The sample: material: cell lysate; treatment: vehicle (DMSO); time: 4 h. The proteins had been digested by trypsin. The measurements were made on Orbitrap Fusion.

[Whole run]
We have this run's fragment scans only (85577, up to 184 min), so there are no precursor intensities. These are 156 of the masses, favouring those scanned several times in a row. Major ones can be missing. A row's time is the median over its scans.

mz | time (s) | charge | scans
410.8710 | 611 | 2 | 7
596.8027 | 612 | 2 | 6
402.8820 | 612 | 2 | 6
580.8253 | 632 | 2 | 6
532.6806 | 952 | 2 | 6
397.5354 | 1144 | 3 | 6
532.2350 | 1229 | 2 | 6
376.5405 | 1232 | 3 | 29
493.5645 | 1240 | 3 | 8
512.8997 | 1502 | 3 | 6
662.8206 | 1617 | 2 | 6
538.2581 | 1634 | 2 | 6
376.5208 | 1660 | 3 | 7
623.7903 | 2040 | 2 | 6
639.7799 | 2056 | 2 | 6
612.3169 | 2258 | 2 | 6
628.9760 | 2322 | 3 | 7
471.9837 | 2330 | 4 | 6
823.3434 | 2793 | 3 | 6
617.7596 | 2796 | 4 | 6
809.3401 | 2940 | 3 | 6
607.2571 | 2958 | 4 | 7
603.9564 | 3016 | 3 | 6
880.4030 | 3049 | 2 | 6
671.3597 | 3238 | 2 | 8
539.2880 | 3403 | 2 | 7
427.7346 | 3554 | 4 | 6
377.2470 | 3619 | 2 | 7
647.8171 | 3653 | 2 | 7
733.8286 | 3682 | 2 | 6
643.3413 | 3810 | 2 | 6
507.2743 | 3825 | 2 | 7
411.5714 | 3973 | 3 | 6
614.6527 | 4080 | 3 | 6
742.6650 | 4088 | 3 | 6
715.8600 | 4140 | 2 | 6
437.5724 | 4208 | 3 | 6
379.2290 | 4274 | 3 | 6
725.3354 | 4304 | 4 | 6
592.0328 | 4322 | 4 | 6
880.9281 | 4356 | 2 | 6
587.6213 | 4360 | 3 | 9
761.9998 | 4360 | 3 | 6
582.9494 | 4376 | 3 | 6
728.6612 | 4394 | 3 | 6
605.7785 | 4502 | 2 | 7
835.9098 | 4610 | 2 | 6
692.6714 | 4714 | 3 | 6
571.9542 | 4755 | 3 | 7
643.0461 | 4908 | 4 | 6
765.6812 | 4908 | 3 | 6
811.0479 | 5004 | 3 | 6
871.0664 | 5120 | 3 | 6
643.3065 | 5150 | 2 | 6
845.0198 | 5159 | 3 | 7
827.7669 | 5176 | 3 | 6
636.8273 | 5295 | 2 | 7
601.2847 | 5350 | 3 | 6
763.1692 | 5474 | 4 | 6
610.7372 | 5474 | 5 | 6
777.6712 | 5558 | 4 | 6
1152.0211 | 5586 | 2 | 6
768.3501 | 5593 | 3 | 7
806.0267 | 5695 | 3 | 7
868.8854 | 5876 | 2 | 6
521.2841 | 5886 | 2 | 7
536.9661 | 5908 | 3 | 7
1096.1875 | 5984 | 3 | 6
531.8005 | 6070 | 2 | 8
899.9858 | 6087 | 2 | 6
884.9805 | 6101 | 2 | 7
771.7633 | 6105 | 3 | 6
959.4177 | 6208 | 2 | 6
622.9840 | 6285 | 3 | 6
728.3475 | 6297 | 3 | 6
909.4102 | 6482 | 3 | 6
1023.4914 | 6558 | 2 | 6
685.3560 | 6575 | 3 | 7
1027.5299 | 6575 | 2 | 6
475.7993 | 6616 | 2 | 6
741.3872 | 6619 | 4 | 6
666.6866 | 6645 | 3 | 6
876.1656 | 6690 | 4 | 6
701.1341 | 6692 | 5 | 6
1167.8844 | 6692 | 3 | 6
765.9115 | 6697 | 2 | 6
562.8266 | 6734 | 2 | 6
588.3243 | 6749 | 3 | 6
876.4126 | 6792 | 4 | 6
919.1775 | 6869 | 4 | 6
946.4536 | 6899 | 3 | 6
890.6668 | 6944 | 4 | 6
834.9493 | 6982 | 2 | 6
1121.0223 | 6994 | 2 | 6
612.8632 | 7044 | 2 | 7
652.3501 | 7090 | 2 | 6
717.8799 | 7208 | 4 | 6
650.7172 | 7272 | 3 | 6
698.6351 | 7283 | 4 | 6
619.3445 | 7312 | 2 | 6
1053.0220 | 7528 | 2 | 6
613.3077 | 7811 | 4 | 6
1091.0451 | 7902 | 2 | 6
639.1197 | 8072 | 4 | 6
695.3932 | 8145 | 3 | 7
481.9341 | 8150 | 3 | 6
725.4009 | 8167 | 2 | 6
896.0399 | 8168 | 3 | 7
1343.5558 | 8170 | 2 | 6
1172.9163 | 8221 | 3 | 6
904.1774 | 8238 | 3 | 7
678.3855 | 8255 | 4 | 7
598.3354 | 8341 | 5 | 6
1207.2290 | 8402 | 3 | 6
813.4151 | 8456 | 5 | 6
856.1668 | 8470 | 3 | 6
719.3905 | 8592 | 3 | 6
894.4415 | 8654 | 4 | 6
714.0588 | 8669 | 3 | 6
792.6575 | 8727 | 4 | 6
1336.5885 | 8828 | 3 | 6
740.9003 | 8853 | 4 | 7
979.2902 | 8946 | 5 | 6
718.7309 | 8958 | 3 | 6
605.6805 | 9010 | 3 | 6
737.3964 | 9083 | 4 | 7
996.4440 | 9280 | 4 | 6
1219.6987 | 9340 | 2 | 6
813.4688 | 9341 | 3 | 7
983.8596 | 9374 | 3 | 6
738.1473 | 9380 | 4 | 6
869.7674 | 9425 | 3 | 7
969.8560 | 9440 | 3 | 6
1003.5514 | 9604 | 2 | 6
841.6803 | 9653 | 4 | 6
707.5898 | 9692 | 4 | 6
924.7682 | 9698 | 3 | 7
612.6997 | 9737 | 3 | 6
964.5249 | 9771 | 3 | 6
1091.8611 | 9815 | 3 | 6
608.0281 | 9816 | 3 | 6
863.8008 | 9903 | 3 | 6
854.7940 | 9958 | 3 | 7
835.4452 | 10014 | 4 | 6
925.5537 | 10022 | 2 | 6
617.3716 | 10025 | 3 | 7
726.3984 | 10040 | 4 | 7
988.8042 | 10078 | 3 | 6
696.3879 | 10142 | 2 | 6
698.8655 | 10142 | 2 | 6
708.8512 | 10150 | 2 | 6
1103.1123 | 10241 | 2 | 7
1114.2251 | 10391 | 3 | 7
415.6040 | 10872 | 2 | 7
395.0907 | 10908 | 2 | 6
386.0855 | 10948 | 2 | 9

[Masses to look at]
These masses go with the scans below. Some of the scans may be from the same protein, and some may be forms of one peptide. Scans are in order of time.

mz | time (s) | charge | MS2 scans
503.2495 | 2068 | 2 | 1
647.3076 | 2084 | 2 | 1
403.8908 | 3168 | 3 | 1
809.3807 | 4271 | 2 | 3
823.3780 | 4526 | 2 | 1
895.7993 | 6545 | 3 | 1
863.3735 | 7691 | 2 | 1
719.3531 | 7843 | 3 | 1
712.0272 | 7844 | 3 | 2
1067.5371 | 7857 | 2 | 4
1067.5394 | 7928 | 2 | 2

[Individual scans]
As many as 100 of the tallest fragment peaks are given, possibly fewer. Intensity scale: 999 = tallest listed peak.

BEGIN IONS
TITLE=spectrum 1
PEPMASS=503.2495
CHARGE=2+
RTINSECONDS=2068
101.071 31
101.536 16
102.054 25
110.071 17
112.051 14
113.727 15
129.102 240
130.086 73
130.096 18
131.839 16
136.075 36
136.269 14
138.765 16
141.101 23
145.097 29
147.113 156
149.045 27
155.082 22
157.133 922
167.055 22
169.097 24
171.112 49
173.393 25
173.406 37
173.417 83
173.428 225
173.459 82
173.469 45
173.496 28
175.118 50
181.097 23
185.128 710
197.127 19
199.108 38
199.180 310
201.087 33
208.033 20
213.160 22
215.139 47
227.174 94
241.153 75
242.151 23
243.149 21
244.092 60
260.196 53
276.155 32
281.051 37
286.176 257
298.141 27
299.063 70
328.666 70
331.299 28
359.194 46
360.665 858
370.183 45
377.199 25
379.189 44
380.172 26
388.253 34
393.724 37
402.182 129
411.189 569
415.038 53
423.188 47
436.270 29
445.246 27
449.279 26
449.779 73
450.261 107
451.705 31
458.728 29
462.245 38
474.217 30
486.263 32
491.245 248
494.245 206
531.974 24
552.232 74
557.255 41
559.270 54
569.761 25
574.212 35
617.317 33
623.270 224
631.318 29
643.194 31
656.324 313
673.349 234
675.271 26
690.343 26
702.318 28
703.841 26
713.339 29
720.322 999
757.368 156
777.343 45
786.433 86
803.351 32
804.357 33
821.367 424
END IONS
Fragment assignments:
147.113  y(1)
276.155  y(2)
423.188  y(3)
552.232  y(4)
623.270  y(5)
720.322  y(6)
360.665  y(6)^2
821.367  y(7)
411.189  y(7)^2
185.128  b(2)
286.176  b(3)
129.102  y(1)-H2O
130.086  y(1)-NH3
359.194  y(3)-CH4SO
559.270  y(5)-CH4SO
656.324  y(6)-CH4SO
702.318  y(6)-H2O
328.666  y(6)-CH4SO^2
757.368  y(7)-CH4SO
379.189  y(7)-CH4SO^2
402.182  y(7)-H2O^2
458.728  y(8)-H2O^2
157.133  a(2)
494.245  precursor-H2O^2
141.101  internal PA-CO
169.097  internal PA
171.112  internal TP-CO
181.097  internal TP-H2O
197.127  internal IT-H2O
199.108  internal TP
201.087  internal AE
215.139  internal IT
298.141  internal PAE
574.212  internal PAEM[Oxidation]E
102.054  imm. E
Proposed sequence: AITPAEM[Oxidation]EK (near certain)

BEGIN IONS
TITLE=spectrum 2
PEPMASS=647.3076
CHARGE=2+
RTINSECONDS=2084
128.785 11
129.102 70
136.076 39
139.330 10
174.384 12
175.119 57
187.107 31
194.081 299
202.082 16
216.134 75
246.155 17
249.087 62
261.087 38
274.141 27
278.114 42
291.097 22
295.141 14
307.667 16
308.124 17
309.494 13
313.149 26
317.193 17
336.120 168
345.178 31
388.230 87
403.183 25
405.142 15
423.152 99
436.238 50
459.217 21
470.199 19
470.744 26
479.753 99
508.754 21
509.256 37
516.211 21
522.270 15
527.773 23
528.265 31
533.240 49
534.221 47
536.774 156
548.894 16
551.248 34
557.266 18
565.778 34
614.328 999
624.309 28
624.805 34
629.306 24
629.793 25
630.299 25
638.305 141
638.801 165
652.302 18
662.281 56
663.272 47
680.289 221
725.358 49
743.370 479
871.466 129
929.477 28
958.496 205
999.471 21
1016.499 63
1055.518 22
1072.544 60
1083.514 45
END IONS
Fragment assignments: no assignments
Proposed sequence: unassigned

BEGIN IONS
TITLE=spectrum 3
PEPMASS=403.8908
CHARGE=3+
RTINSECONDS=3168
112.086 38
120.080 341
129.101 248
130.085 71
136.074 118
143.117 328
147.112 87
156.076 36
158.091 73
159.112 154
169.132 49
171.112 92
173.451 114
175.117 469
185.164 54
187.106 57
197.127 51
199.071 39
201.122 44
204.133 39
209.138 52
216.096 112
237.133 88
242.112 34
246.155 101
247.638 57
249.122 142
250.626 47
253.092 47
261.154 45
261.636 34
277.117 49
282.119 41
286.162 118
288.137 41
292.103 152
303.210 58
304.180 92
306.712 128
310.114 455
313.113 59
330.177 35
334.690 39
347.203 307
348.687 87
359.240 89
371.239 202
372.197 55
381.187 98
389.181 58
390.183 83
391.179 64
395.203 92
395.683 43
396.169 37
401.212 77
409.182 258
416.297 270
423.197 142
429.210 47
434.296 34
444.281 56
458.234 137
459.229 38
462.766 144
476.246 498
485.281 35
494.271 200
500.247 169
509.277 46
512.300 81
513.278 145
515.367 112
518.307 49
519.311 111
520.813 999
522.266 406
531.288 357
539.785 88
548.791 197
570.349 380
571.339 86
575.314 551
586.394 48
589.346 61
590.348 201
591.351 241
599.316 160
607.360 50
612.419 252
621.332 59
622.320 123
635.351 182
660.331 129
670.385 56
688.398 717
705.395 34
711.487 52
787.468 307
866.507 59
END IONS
Fragment assignments:
175.117  y(1)
246.155  y(2)
347.203  y(3)
476.246  y(4)
575.314  y(5)
688.398  y(6)
787.468  y(7)
462.766  y(8)^2
548.791  y(10)^2
171.112  b(2)
423.197  b(4)
522.266  b(5)
261.636  b(5)^2
635.351  b(6)
158.091  y(1)-NH3
330.177  y(3)-NH3
458.234  y(4)-H2O
670.385  y(6)-H2O
539.785  y(10)-H2O^2
143.117  a(2)
395.203  a(4)
494.271  a(5)
310.114  internal GDH
409.182  internal GDHV
112.086  imm. R-NH3
Proposed sequence: IGDHVIVETAR (near certain)

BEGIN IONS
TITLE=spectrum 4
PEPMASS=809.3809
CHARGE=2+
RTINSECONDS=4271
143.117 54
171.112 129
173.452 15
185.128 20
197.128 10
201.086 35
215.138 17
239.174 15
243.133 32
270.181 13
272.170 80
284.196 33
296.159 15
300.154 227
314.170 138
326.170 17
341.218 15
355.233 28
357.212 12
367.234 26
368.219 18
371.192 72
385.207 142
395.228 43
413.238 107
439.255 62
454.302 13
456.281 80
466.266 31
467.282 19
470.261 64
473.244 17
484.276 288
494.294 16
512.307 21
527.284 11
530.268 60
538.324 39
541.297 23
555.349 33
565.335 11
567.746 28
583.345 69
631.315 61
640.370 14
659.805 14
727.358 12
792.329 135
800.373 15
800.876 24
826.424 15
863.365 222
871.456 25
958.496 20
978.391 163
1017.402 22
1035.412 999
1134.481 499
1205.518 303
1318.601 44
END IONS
Fragment assignments:
272.170  y(2)
473.244  y(4)
530.268  y(5)
631.315  y(6)
792.329  y(7)
863.365  y(8)
978.391  y(9)
1035.412  y(10)
1134.481  y(11)
567.746  y(11)^2
1205.518  y(12)
1318.601  y(13)
659.805  y(13)^2
171.112  b(2)
300.154  b(3)
413.238  b(4)
484.276  b(5)
583.345  b(6)
640.370  b(7)
826.424  b(9)
1017.402  y(10)-H2O
395.228  b(4)-H2O
466.266  b(5)-H2O
565.335  b(6)-H2O
143.117  a(2)
456.281  a(5)
555.349  a(6)
800.373  precursor-H2O^2
185.128  internal LA
201.086  internal AE
215.138  internal EL-CO
243.133  internal EL
284.196  internal LAV
296.159  internal AEL-H2O
314.170  internal AEL
341.218  internal LAVG
385.207  internal AELA
800.876  precursor-H2O^2 isotope
Proposed sequence: VAELAVGDAC[+58.0055]TGSNPR (very likely)

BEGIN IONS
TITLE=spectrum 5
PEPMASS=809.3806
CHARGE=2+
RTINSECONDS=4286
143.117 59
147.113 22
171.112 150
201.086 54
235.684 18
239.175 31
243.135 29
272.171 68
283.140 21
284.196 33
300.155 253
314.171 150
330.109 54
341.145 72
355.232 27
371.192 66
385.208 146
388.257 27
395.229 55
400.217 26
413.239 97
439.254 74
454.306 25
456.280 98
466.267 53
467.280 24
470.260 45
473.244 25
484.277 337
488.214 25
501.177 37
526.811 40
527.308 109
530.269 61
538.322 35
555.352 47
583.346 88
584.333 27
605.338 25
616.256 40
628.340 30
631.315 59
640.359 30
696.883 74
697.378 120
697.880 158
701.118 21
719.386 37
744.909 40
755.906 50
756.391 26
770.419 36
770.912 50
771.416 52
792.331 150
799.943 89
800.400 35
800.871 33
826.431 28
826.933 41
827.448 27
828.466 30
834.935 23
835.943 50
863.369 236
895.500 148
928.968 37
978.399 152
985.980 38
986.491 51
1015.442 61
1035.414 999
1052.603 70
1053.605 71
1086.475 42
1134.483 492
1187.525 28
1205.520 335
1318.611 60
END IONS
Same precursor as scan 4 and at about the same time. The peaks in common include scan 4's y(6), y(7), y(8), y(9), y(10), y(11), y(12) and y(13).
Fragment assignments:
272.171  y(2)
473.244  y(4)
530.269  y(5)
631.315  y(6)
792.331  y(7)
863.369  y(8)
978.399  y(9)
1035.414  y(10)
1134.483  y(11)
1205.520  y(12)
1318.611  y(13)
171.112  b(2)
300.155  b(3)
413.239  b(4)
484.277  b(5)
583.346  b(6)
640.359  b(7)
826.431  b(9)
395.229  b(4)-H2O
466.267  b(5)-H2O
143.117  a(2)
456.280  a(5)
555.352  a(6)
800.871  precursor-NH3^2
201.086  internal AE
243.135  internal EL
284.196  internal LAV
314.171  internal AEL
385.208  internal AELA
Proposed sequence: VAELAVGDAC[+58.0055]TGSNPR (very likely)

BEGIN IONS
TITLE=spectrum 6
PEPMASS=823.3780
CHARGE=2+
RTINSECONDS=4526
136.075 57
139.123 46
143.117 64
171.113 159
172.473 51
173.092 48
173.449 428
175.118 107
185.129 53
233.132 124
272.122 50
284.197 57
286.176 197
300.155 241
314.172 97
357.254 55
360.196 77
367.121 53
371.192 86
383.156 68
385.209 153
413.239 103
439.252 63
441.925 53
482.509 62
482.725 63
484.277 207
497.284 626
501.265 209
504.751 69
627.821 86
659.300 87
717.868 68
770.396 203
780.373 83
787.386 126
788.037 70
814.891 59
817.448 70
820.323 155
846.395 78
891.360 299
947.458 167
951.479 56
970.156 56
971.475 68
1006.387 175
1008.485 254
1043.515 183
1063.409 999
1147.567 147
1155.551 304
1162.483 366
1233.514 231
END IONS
Fragment assignments:
175.118  y(1)
820.323  y(7)
891.360  y(8)
1006.387  y(9)
1063.409  y(10)
1162.483  y(11)
1233.514  y(12)
171.113  b(2)
300.155  b(3)
413.239  b(4)
484.277  b(5)
143.117  a(2)
272.122  internal VGD
284.197  internal LAV
314.172  internal AEL
385.209  internal AELA
Proposed sequence: VAELAVGDAC[+58.0055]TGS[+27.9949]NPR (long shot) or VAELAVGDAC[+58.0055]T[+27.9949]GSNPR (long shot)

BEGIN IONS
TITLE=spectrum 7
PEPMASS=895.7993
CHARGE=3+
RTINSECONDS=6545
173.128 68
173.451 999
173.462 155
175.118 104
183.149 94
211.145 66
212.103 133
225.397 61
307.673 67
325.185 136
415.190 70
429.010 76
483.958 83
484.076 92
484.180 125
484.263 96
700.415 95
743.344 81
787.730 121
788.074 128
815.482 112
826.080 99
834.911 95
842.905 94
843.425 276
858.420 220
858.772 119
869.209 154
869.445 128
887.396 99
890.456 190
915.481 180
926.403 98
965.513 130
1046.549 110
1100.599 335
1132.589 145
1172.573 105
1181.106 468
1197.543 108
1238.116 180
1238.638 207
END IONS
Fragment assignments:
175.118  y(1)
815.482  y(7)
1100.599  y(10)
915.481  y(17)^2
1046.549  y(19)^2
1132.589  y(21)^2
1181.106  y(22)^2
1238.116  y(23)^2
211.145  b(2)
325.185  b(3)
1172.573  b(11)
183.149  a(2)
Proposed sequence: LPNPGDYVTTNDGLKGEVQSVNVLR (very likely)

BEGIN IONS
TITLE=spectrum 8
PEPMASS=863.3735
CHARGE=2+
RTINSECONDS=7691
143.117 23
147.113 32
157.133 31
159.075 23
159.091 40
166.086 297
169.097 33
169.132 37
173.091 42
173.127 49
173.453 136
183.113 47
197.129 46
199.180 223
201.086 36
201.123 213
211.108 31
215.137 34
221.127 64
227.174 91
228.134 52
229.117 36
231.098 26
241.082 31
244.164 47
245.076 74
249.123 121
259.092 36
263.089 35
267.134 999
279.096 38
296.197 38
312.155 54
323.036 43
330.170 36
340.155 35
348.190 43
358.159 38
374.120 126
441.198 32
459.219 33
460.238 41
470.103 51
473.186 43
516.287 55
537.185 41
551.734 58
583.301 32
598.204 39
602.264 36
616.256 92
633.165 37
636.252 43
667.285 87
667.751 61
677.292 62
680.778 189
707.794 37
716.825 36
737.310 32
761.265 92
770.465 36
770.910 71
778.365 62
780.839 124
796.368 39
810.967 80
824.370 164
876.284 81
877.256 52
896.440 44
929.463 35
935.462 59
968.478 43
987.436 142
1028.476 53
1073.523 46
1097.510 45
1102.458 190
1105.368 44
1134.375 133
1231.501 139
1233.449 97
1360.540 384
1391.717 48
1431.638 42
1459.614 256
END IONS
Fragment assignments:
166.086  y(1)
267.134  y(2)
227.174  b(2)
516.287  b(4)
677.292  b(5)
824.370  b(6)
987.436  b(7)
1102.458  b(8)
551.734  b(8)^2
1231.501  b(9)
616.256  b(9)^2
1360.540  b(10)
680.778  b(10)^2
1459.614  b(11)
780.839  b(12)^2
249.123  y(2)-H2O
348.190  y(3)-H2O
199.180  a(2)
173.127  internal VT-CO
183.113  internal VT-H2O
201.123  internal VT
211.108  internal EV-H2O
229.117  internal EV
231.098  internal EE-CO
241.082  internal EE-H2O
245.076  internal DE
259.092  internal EE
279.096  internal YD
323.036  internal C[+58.0055]C[+58.0055]
358.159  internal EEV
374.120  internal DEE
470.103  internal C[+58.0055]C[+58.0055]F
473.186  internal DEEV
537.185  internal YDEE
598.204  internal KC[+58.0055]C[+58.0055]F
633.165  internal C[+58.0055]C[+58.0055]FY
Proposed sequence: LLKC[+58.0055]C[+58.0055]FYDEEVTF (very likely)

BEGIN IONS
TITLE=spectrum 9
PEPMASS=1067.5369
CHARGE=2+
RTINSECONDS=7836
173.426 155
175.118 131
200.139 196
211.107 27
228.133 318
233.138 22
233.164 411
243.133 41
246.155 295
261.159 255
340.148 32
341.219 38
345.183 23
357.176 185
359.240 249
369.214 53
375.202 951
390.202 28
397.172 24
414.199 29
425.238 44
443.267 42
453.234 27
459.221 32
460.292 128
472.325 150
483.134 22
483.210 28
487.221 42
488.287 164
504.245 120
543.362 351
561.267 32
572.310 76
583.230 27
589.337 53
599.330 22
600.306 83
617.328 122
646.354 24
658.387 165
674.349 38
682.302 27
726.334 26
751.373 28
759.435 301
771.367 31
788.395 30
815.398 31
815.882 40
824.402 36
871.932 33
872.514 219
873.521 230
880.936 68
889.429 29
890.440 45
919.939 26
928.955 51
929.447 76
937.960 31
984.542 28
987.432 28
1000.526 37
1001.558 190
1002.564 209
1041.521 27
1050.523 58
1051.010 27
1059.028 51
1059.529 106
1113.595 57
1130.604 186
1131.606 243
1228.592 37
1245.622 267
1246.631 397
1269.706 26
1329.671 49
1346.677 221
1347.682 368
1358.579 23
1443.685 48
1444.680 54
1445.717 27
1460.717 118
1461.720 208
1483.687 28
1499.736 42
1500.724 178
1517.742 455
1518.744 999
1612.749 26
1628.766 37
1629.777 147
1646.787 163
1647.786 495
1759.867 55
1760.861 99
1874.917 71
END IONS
Fragment assignments:
175.118  y(1)
246.155  y(2)
359.240  y(3)
472.325  y(4)
543.362  y(5)
658.387  y(6)
759.435  y(7)
872.514  y(8)
1001.558  y(9)
1130.604  y(10)
1245.622  y(11)
1346.677  y(12)
1460.717  y(13)
1517.742  y(14)
1646.787  y(15)
1759.867  y(16)
261.159  b(2)
375.202  b(3)
488.287  b(4)
617.328  b(5)
674.349  b(6)
788.395  b(7)
984.542  y(9)-NH3
1228.592  y(11)-NH3
1443.685  y(13)-NH3
1499.736  y(14)-H2O
1500.724  y(14)-NH3
1628.766  y(15)-H2O
871.932  y(16)-NH3^2
928.955  y(17)-NH3^2
600.306  b(5)-NH3
771.367  b(7)-NH3
987.432  b(9)-NH3
233.164  a(2)
460.292  a(4)
589.337  a(5)
646.354  a(6)
1059.028  precursor-NH3^2
200.139  internal IN-CO
228.133  internal IN
243.133  internal LE
341.219  internal INL
357.176  internal NLE
414.199  internal NLEG
873.521  y(8) isotope
1002.564  y(9) isotope
1059.529  precursor-NH3^2 isotope
1131.606  y(10) isotope
1246.631  y(11) isotope
1444.680  y(13)-NH3 isotope
1461.720  y(13) isotope
1760.861  y(16) isotope
Proposed sequence: FINLEGNTDEELTDALIAR (near certain)

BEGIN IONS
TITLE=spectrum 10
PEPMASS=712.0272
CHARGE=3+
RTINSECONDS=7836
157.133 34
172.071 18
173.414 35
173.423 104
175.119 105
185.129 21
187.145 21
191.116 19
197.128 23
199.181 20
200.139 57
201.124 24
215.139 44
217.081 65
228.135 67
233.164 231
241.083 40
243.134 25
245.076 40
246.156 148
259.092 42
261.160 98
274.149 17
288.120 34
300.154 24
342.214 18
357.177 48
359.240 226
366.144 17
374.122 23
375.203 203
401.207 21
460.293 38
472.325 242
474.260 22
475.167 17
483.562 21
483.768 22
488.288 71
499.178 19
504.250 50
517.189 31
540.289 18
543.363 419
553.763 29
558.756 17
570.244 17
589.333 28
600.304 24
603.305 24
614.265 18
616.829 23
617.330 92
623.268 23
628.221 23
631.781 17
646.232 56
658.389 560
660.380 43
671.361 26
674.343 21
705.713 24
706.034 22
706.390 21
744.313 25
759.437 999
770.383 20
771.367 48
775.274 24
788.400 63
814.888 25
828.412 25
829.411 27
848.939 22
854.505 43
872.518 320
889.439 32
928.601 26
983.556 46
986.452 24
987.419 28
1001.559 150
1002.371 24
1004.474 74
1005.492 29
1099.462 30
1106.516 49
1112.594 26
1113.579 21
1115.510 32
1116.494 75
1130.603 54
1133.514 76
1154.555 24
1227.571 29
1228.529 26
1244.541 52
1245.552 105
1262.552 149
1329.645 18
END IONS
The same neutral mass as scan 9, in a different charge state and at about the same time. The peaks in common include scan 9's y(3), y(4), y(5), y(6), y(7), y(8), y(9) and y(10).
Fragment assignments:
175.119  y(1)
246.156  y(2)
359.240  y(3)
472.325  y(4)
543.363  y(5)
658.389  y(6)
759.437  y(7)
872.518  y(8)
1001.559  y(9)
1130.603  y(10)
261.160  b(2)
375.203  b(3)
488.288  b(4)
617.330  b(5)
674.343  b(6)
788.400  b(7)
889.439  b(8)
1004.474  b(9)
1133.514  b(10)
1262.552  b(11)
342.214  y(3)-NH3
854.505  y(8)-H2O
983.556  y(9)-H2O
1112.594  y(10)-H2O
1113.579  y(10)-NH3
1329.645  y(12)-NH3
814.888  y(15)-H2O^2
600.304  b(5)-NH3
770.383  b(7)-H2O
771.367  b(7)-NH3
986.452  b(9)-H2O
1115.510  b(10)-H2O
1116.494  b(10)-NH3
1244.541  b(11)-H2O
233.164  a(2)
460.293  a(4)
589.333  a(5)
157.133  internal AL-CO
172.071  internal GN
185.129  internal AL
187.145  internal LT-CO
197.128  internal LT-H2O
200.139  internal IN-CO
215.139  internal LT
217.081  internal TD
228.135  internal IN
241.083  internal EE-H2O
243.134  internal LE
245.076  internal DE
259.092  internal EE
288.120  internal TDA
300.154  internal LEG
357.177  internal NLE
374.122  internal DEE
475.167  internal TDEE
Proposed sequence: FINLEGNTDEELTDALIAR (near certain)

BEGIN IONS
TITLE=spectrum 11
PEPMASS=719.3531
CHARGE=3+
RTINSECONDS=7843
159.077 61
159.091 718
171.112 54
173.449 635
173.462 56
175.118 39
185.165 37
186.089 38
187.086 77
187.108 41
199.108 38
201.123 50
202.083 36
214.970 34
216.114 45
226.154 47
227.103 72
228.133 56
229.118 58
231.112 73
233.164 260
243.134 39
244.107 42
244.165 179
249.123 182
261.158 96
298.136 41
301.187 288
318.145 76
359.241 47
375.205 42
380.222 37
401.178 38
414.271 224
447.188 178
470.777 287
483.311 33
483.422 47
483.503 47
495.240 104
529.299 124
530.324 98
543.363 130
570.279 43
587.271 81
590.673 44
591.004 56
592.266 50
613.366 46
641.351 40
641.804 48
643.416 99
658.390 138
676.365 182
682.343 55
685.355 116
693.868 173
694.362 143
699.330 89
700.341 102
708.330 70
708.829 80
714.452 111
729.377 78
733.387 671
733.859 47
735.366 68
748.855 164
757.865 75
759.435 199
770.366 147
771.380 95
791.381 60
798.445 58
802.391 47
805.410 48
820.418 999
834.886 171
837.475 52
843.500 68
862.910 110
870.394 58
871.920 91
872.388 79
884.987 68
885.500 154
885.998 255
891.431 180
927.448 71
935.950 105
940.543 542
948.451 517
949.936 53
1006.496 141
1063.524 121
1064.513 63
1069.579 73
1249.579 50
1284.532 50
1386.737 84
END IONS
Relative to scan 10, this peptide measures about 21.98 Da heavier. Recurring here: that scan's b(2), b(3), y(1), y(3), y(5), y(6) and y(7). Shifted by that mass: scan 10's b(11) to 1284.532.
Fragment assignments:
175.118  y(1)
359.241  y(3)
543.363  y(5)
658.390  y(6)
759.435  y(7)
380.222  y(7)^2
770.366  y(14)^2
834.886  y(15)^2
891.431  y(16)^2
948.451  y(17)^2
261.158  b(2)
375.205  b(3)
1284.532  b(11)
641.351  y(6)-NH3
771.380  b(7)-NH3
233.164  a(2)
Proposed sequence: FINLEGNTDEELTDALIAR + a sodium ion in place of a proton (+21.982 Da) (site open) (very likely)

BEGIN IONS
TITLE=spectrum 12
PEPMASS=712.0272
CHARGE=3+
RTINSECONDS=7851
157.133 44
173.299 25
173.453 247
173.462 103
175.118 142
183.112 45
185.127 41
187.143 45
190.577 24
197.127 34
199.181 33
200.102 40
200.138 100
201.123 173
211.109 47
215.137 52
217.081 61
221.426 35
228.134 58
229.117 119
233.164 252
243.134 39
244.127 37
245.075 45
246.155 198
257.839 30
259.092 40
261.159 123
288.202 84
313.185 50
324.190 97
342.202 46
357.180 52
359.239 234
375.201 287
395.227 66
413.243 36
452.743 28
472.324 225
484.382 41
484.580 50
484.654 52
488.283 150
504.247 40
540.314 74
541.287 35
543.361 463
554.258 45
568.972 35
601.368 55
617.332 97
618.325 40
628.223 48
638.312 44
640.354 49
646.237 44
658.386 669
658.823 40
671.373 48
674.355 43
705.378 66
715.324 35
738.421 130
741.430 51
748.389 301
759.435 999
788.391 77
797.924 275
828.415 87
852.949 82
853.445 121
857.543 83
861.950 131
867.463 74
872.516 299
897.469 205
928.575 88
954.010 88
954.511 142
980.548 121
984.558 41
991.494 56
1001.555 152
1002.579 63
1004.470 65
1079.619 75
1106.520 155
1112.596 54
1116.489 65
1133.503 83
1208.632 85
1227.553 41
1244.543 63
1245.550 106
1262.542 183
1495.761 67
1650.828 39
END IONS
Same precursor as scan 10 and at about the same time. Shared peaks include that scan's y(2), y(3), y(4), y(5), y(6), y(7), y(8) and y(9).
Fragment assignments:
175.118  y(1)
246.155  y(2)
359.239  y(3)
472.324  y(4)
543.361  y(5)
658.386  y(6)
759.435  y(7)
872.516  y(8)
1001.555  y(9)
261.159  b(2)
375.201  b(3)
488.283  b(4)
617.332  b(5)
674.355  b(6)
788.391  b(7)
1004.470  b(9)
1133.503  b(10)
1262.542  b(11)
741.430  y(7)-H2O
1112.596  y(10)-H2O
1116.489  b(10)-NH3
1244.543  b(11)-H2O
233.164  a(2)
157.133  internal AL-CO
185.127  internal AL
187.143  internal LT-CO
197.127  internal LT-H2O
200.138  internal IN-CO
215.137  internal LT
217.081  internal TD
228.134  internal IN
243.134  internal LE
245.075  internal DE
259.092  internal EE
Proposed sequence: FINLEGNTDEELTDALIAR (near certain)
Probable second peptide in the scan: EVLAQVSEAEVLEHIAEIR/3 at m/z 712.38, with b(2) 229.117, y(2) 288.202, b(3) 342.202, y(5) 601.368, y(6) 738.421, y(7) 867.463, y(8) 980.548, y(9) 1079.619, y(13) 1495.761

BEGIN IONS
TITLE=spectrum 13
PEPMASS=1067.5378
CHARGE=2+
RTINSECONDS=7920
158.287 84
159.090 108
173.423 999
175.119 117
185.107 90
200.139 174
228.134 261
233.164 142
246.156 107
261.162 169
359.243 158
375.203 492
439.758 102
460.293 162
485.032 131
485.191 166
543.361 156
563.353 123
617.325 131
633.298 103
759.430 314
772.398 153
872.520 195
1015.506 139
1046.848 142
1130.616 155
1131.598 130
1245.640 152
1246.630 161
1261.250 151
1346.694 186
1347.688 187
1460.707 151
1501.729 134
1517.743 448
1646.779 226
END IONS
Same neutral mass as scan 10, at another charge. Shared peaks include that scan's b(5), y(1), y(2), y(3), y(5), y(7), y(8) and y(10).
Fragment assignments:
175.119  y(1)
246.156  y(2)
359.243  y(3)
543.361  y(5)
759.430  y(7)
872.520  y(8)
1130.616  y(10)
1245.640  y(11)
1346.694  y(12)
1460.707  y(13)
1517.743  y(14)
1646.779  y(15)
261.162  b(2)
375.203  b(3)
617.325  b(5)
233.164  a(2)
200.139  internal IN-CO
228.134  internal IN
1347.688  y(12) isotope
Proposed sequence: FINLEGNTDEELTDALIAR (near certain)

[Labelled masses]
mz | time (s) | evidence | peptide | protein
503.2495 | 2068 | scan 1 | AITPAEM[Oxidation]EK | Iron-containing alcohol dehydrogenase (A0ABV1D474)
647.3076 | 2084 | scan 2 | unlabelled | -
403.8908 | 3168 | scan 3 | IGDHVIVETAR | PSP1 C-terminal domain protein (C0CW03)
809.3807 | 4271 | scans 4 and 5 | VAELAVGDAC[+58.0055]TGSNPR | Iron-containing alcohol dehydrogenase (A0ABV1D474)
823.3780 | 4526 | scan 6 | VAELAVGDAC[+58.0055]TGS[+27.9949]NPR (only a guess) | Iron-containing alcohol dehydrogenase (A0ABV1D474), if the peptide is right
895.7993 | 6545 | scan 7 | LPNPGDYVTTNDGLKGEVQSVNVLR | PSP1 C-terminal domain protein (C0CW03)
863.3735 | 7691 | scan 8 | LLKC[+58.0055]C[+58.0055]FYDEEVTF | Iron-containing alcohol dehydrogenase (A0ABV1D474)
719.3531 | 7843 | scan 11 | FINLEGNTDEELTDALIAR plus a sodium ion in place of a proton (+21.982 Da), site not determined | Iron-containing alcohol dehydrogenase (A0ABV1D474)
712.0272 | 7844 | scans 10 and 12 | FINLEGNTDEELTDALIAR | Iron-containing alcohol dehydrogenase (A0ABV1D474)
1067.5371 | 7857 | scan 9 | FINLEGNTDEELTDALIAR | Iron-containing alcohol dehydrogenase (A0ABV1D474)
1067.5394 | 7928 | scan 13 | FINLEGNTDEELTDALIAR | Iron-containing alcohol dehydrogenase (A0ABV1D474)

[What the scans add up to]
- Scans 1, 4, 5, 8, 9, 10, 11, 12 and 13: 4 peptides of Iron-containing alcohol dehydrogenase (WMQ36_09375, A0ABV1D474, Enterocloster hominis). These scans cover residues 306-324 and 358-395 of its 395 residues. Scan 6 may belong here too.
- Scans 3 and 7: 2 peptides of PSP1 C-terminal domain protein (CLOSTASPAR_01157, C0CW03, [Clostridium] asparagiforme). These scans cover residues 58-68 and 250-274 of its 340 residues.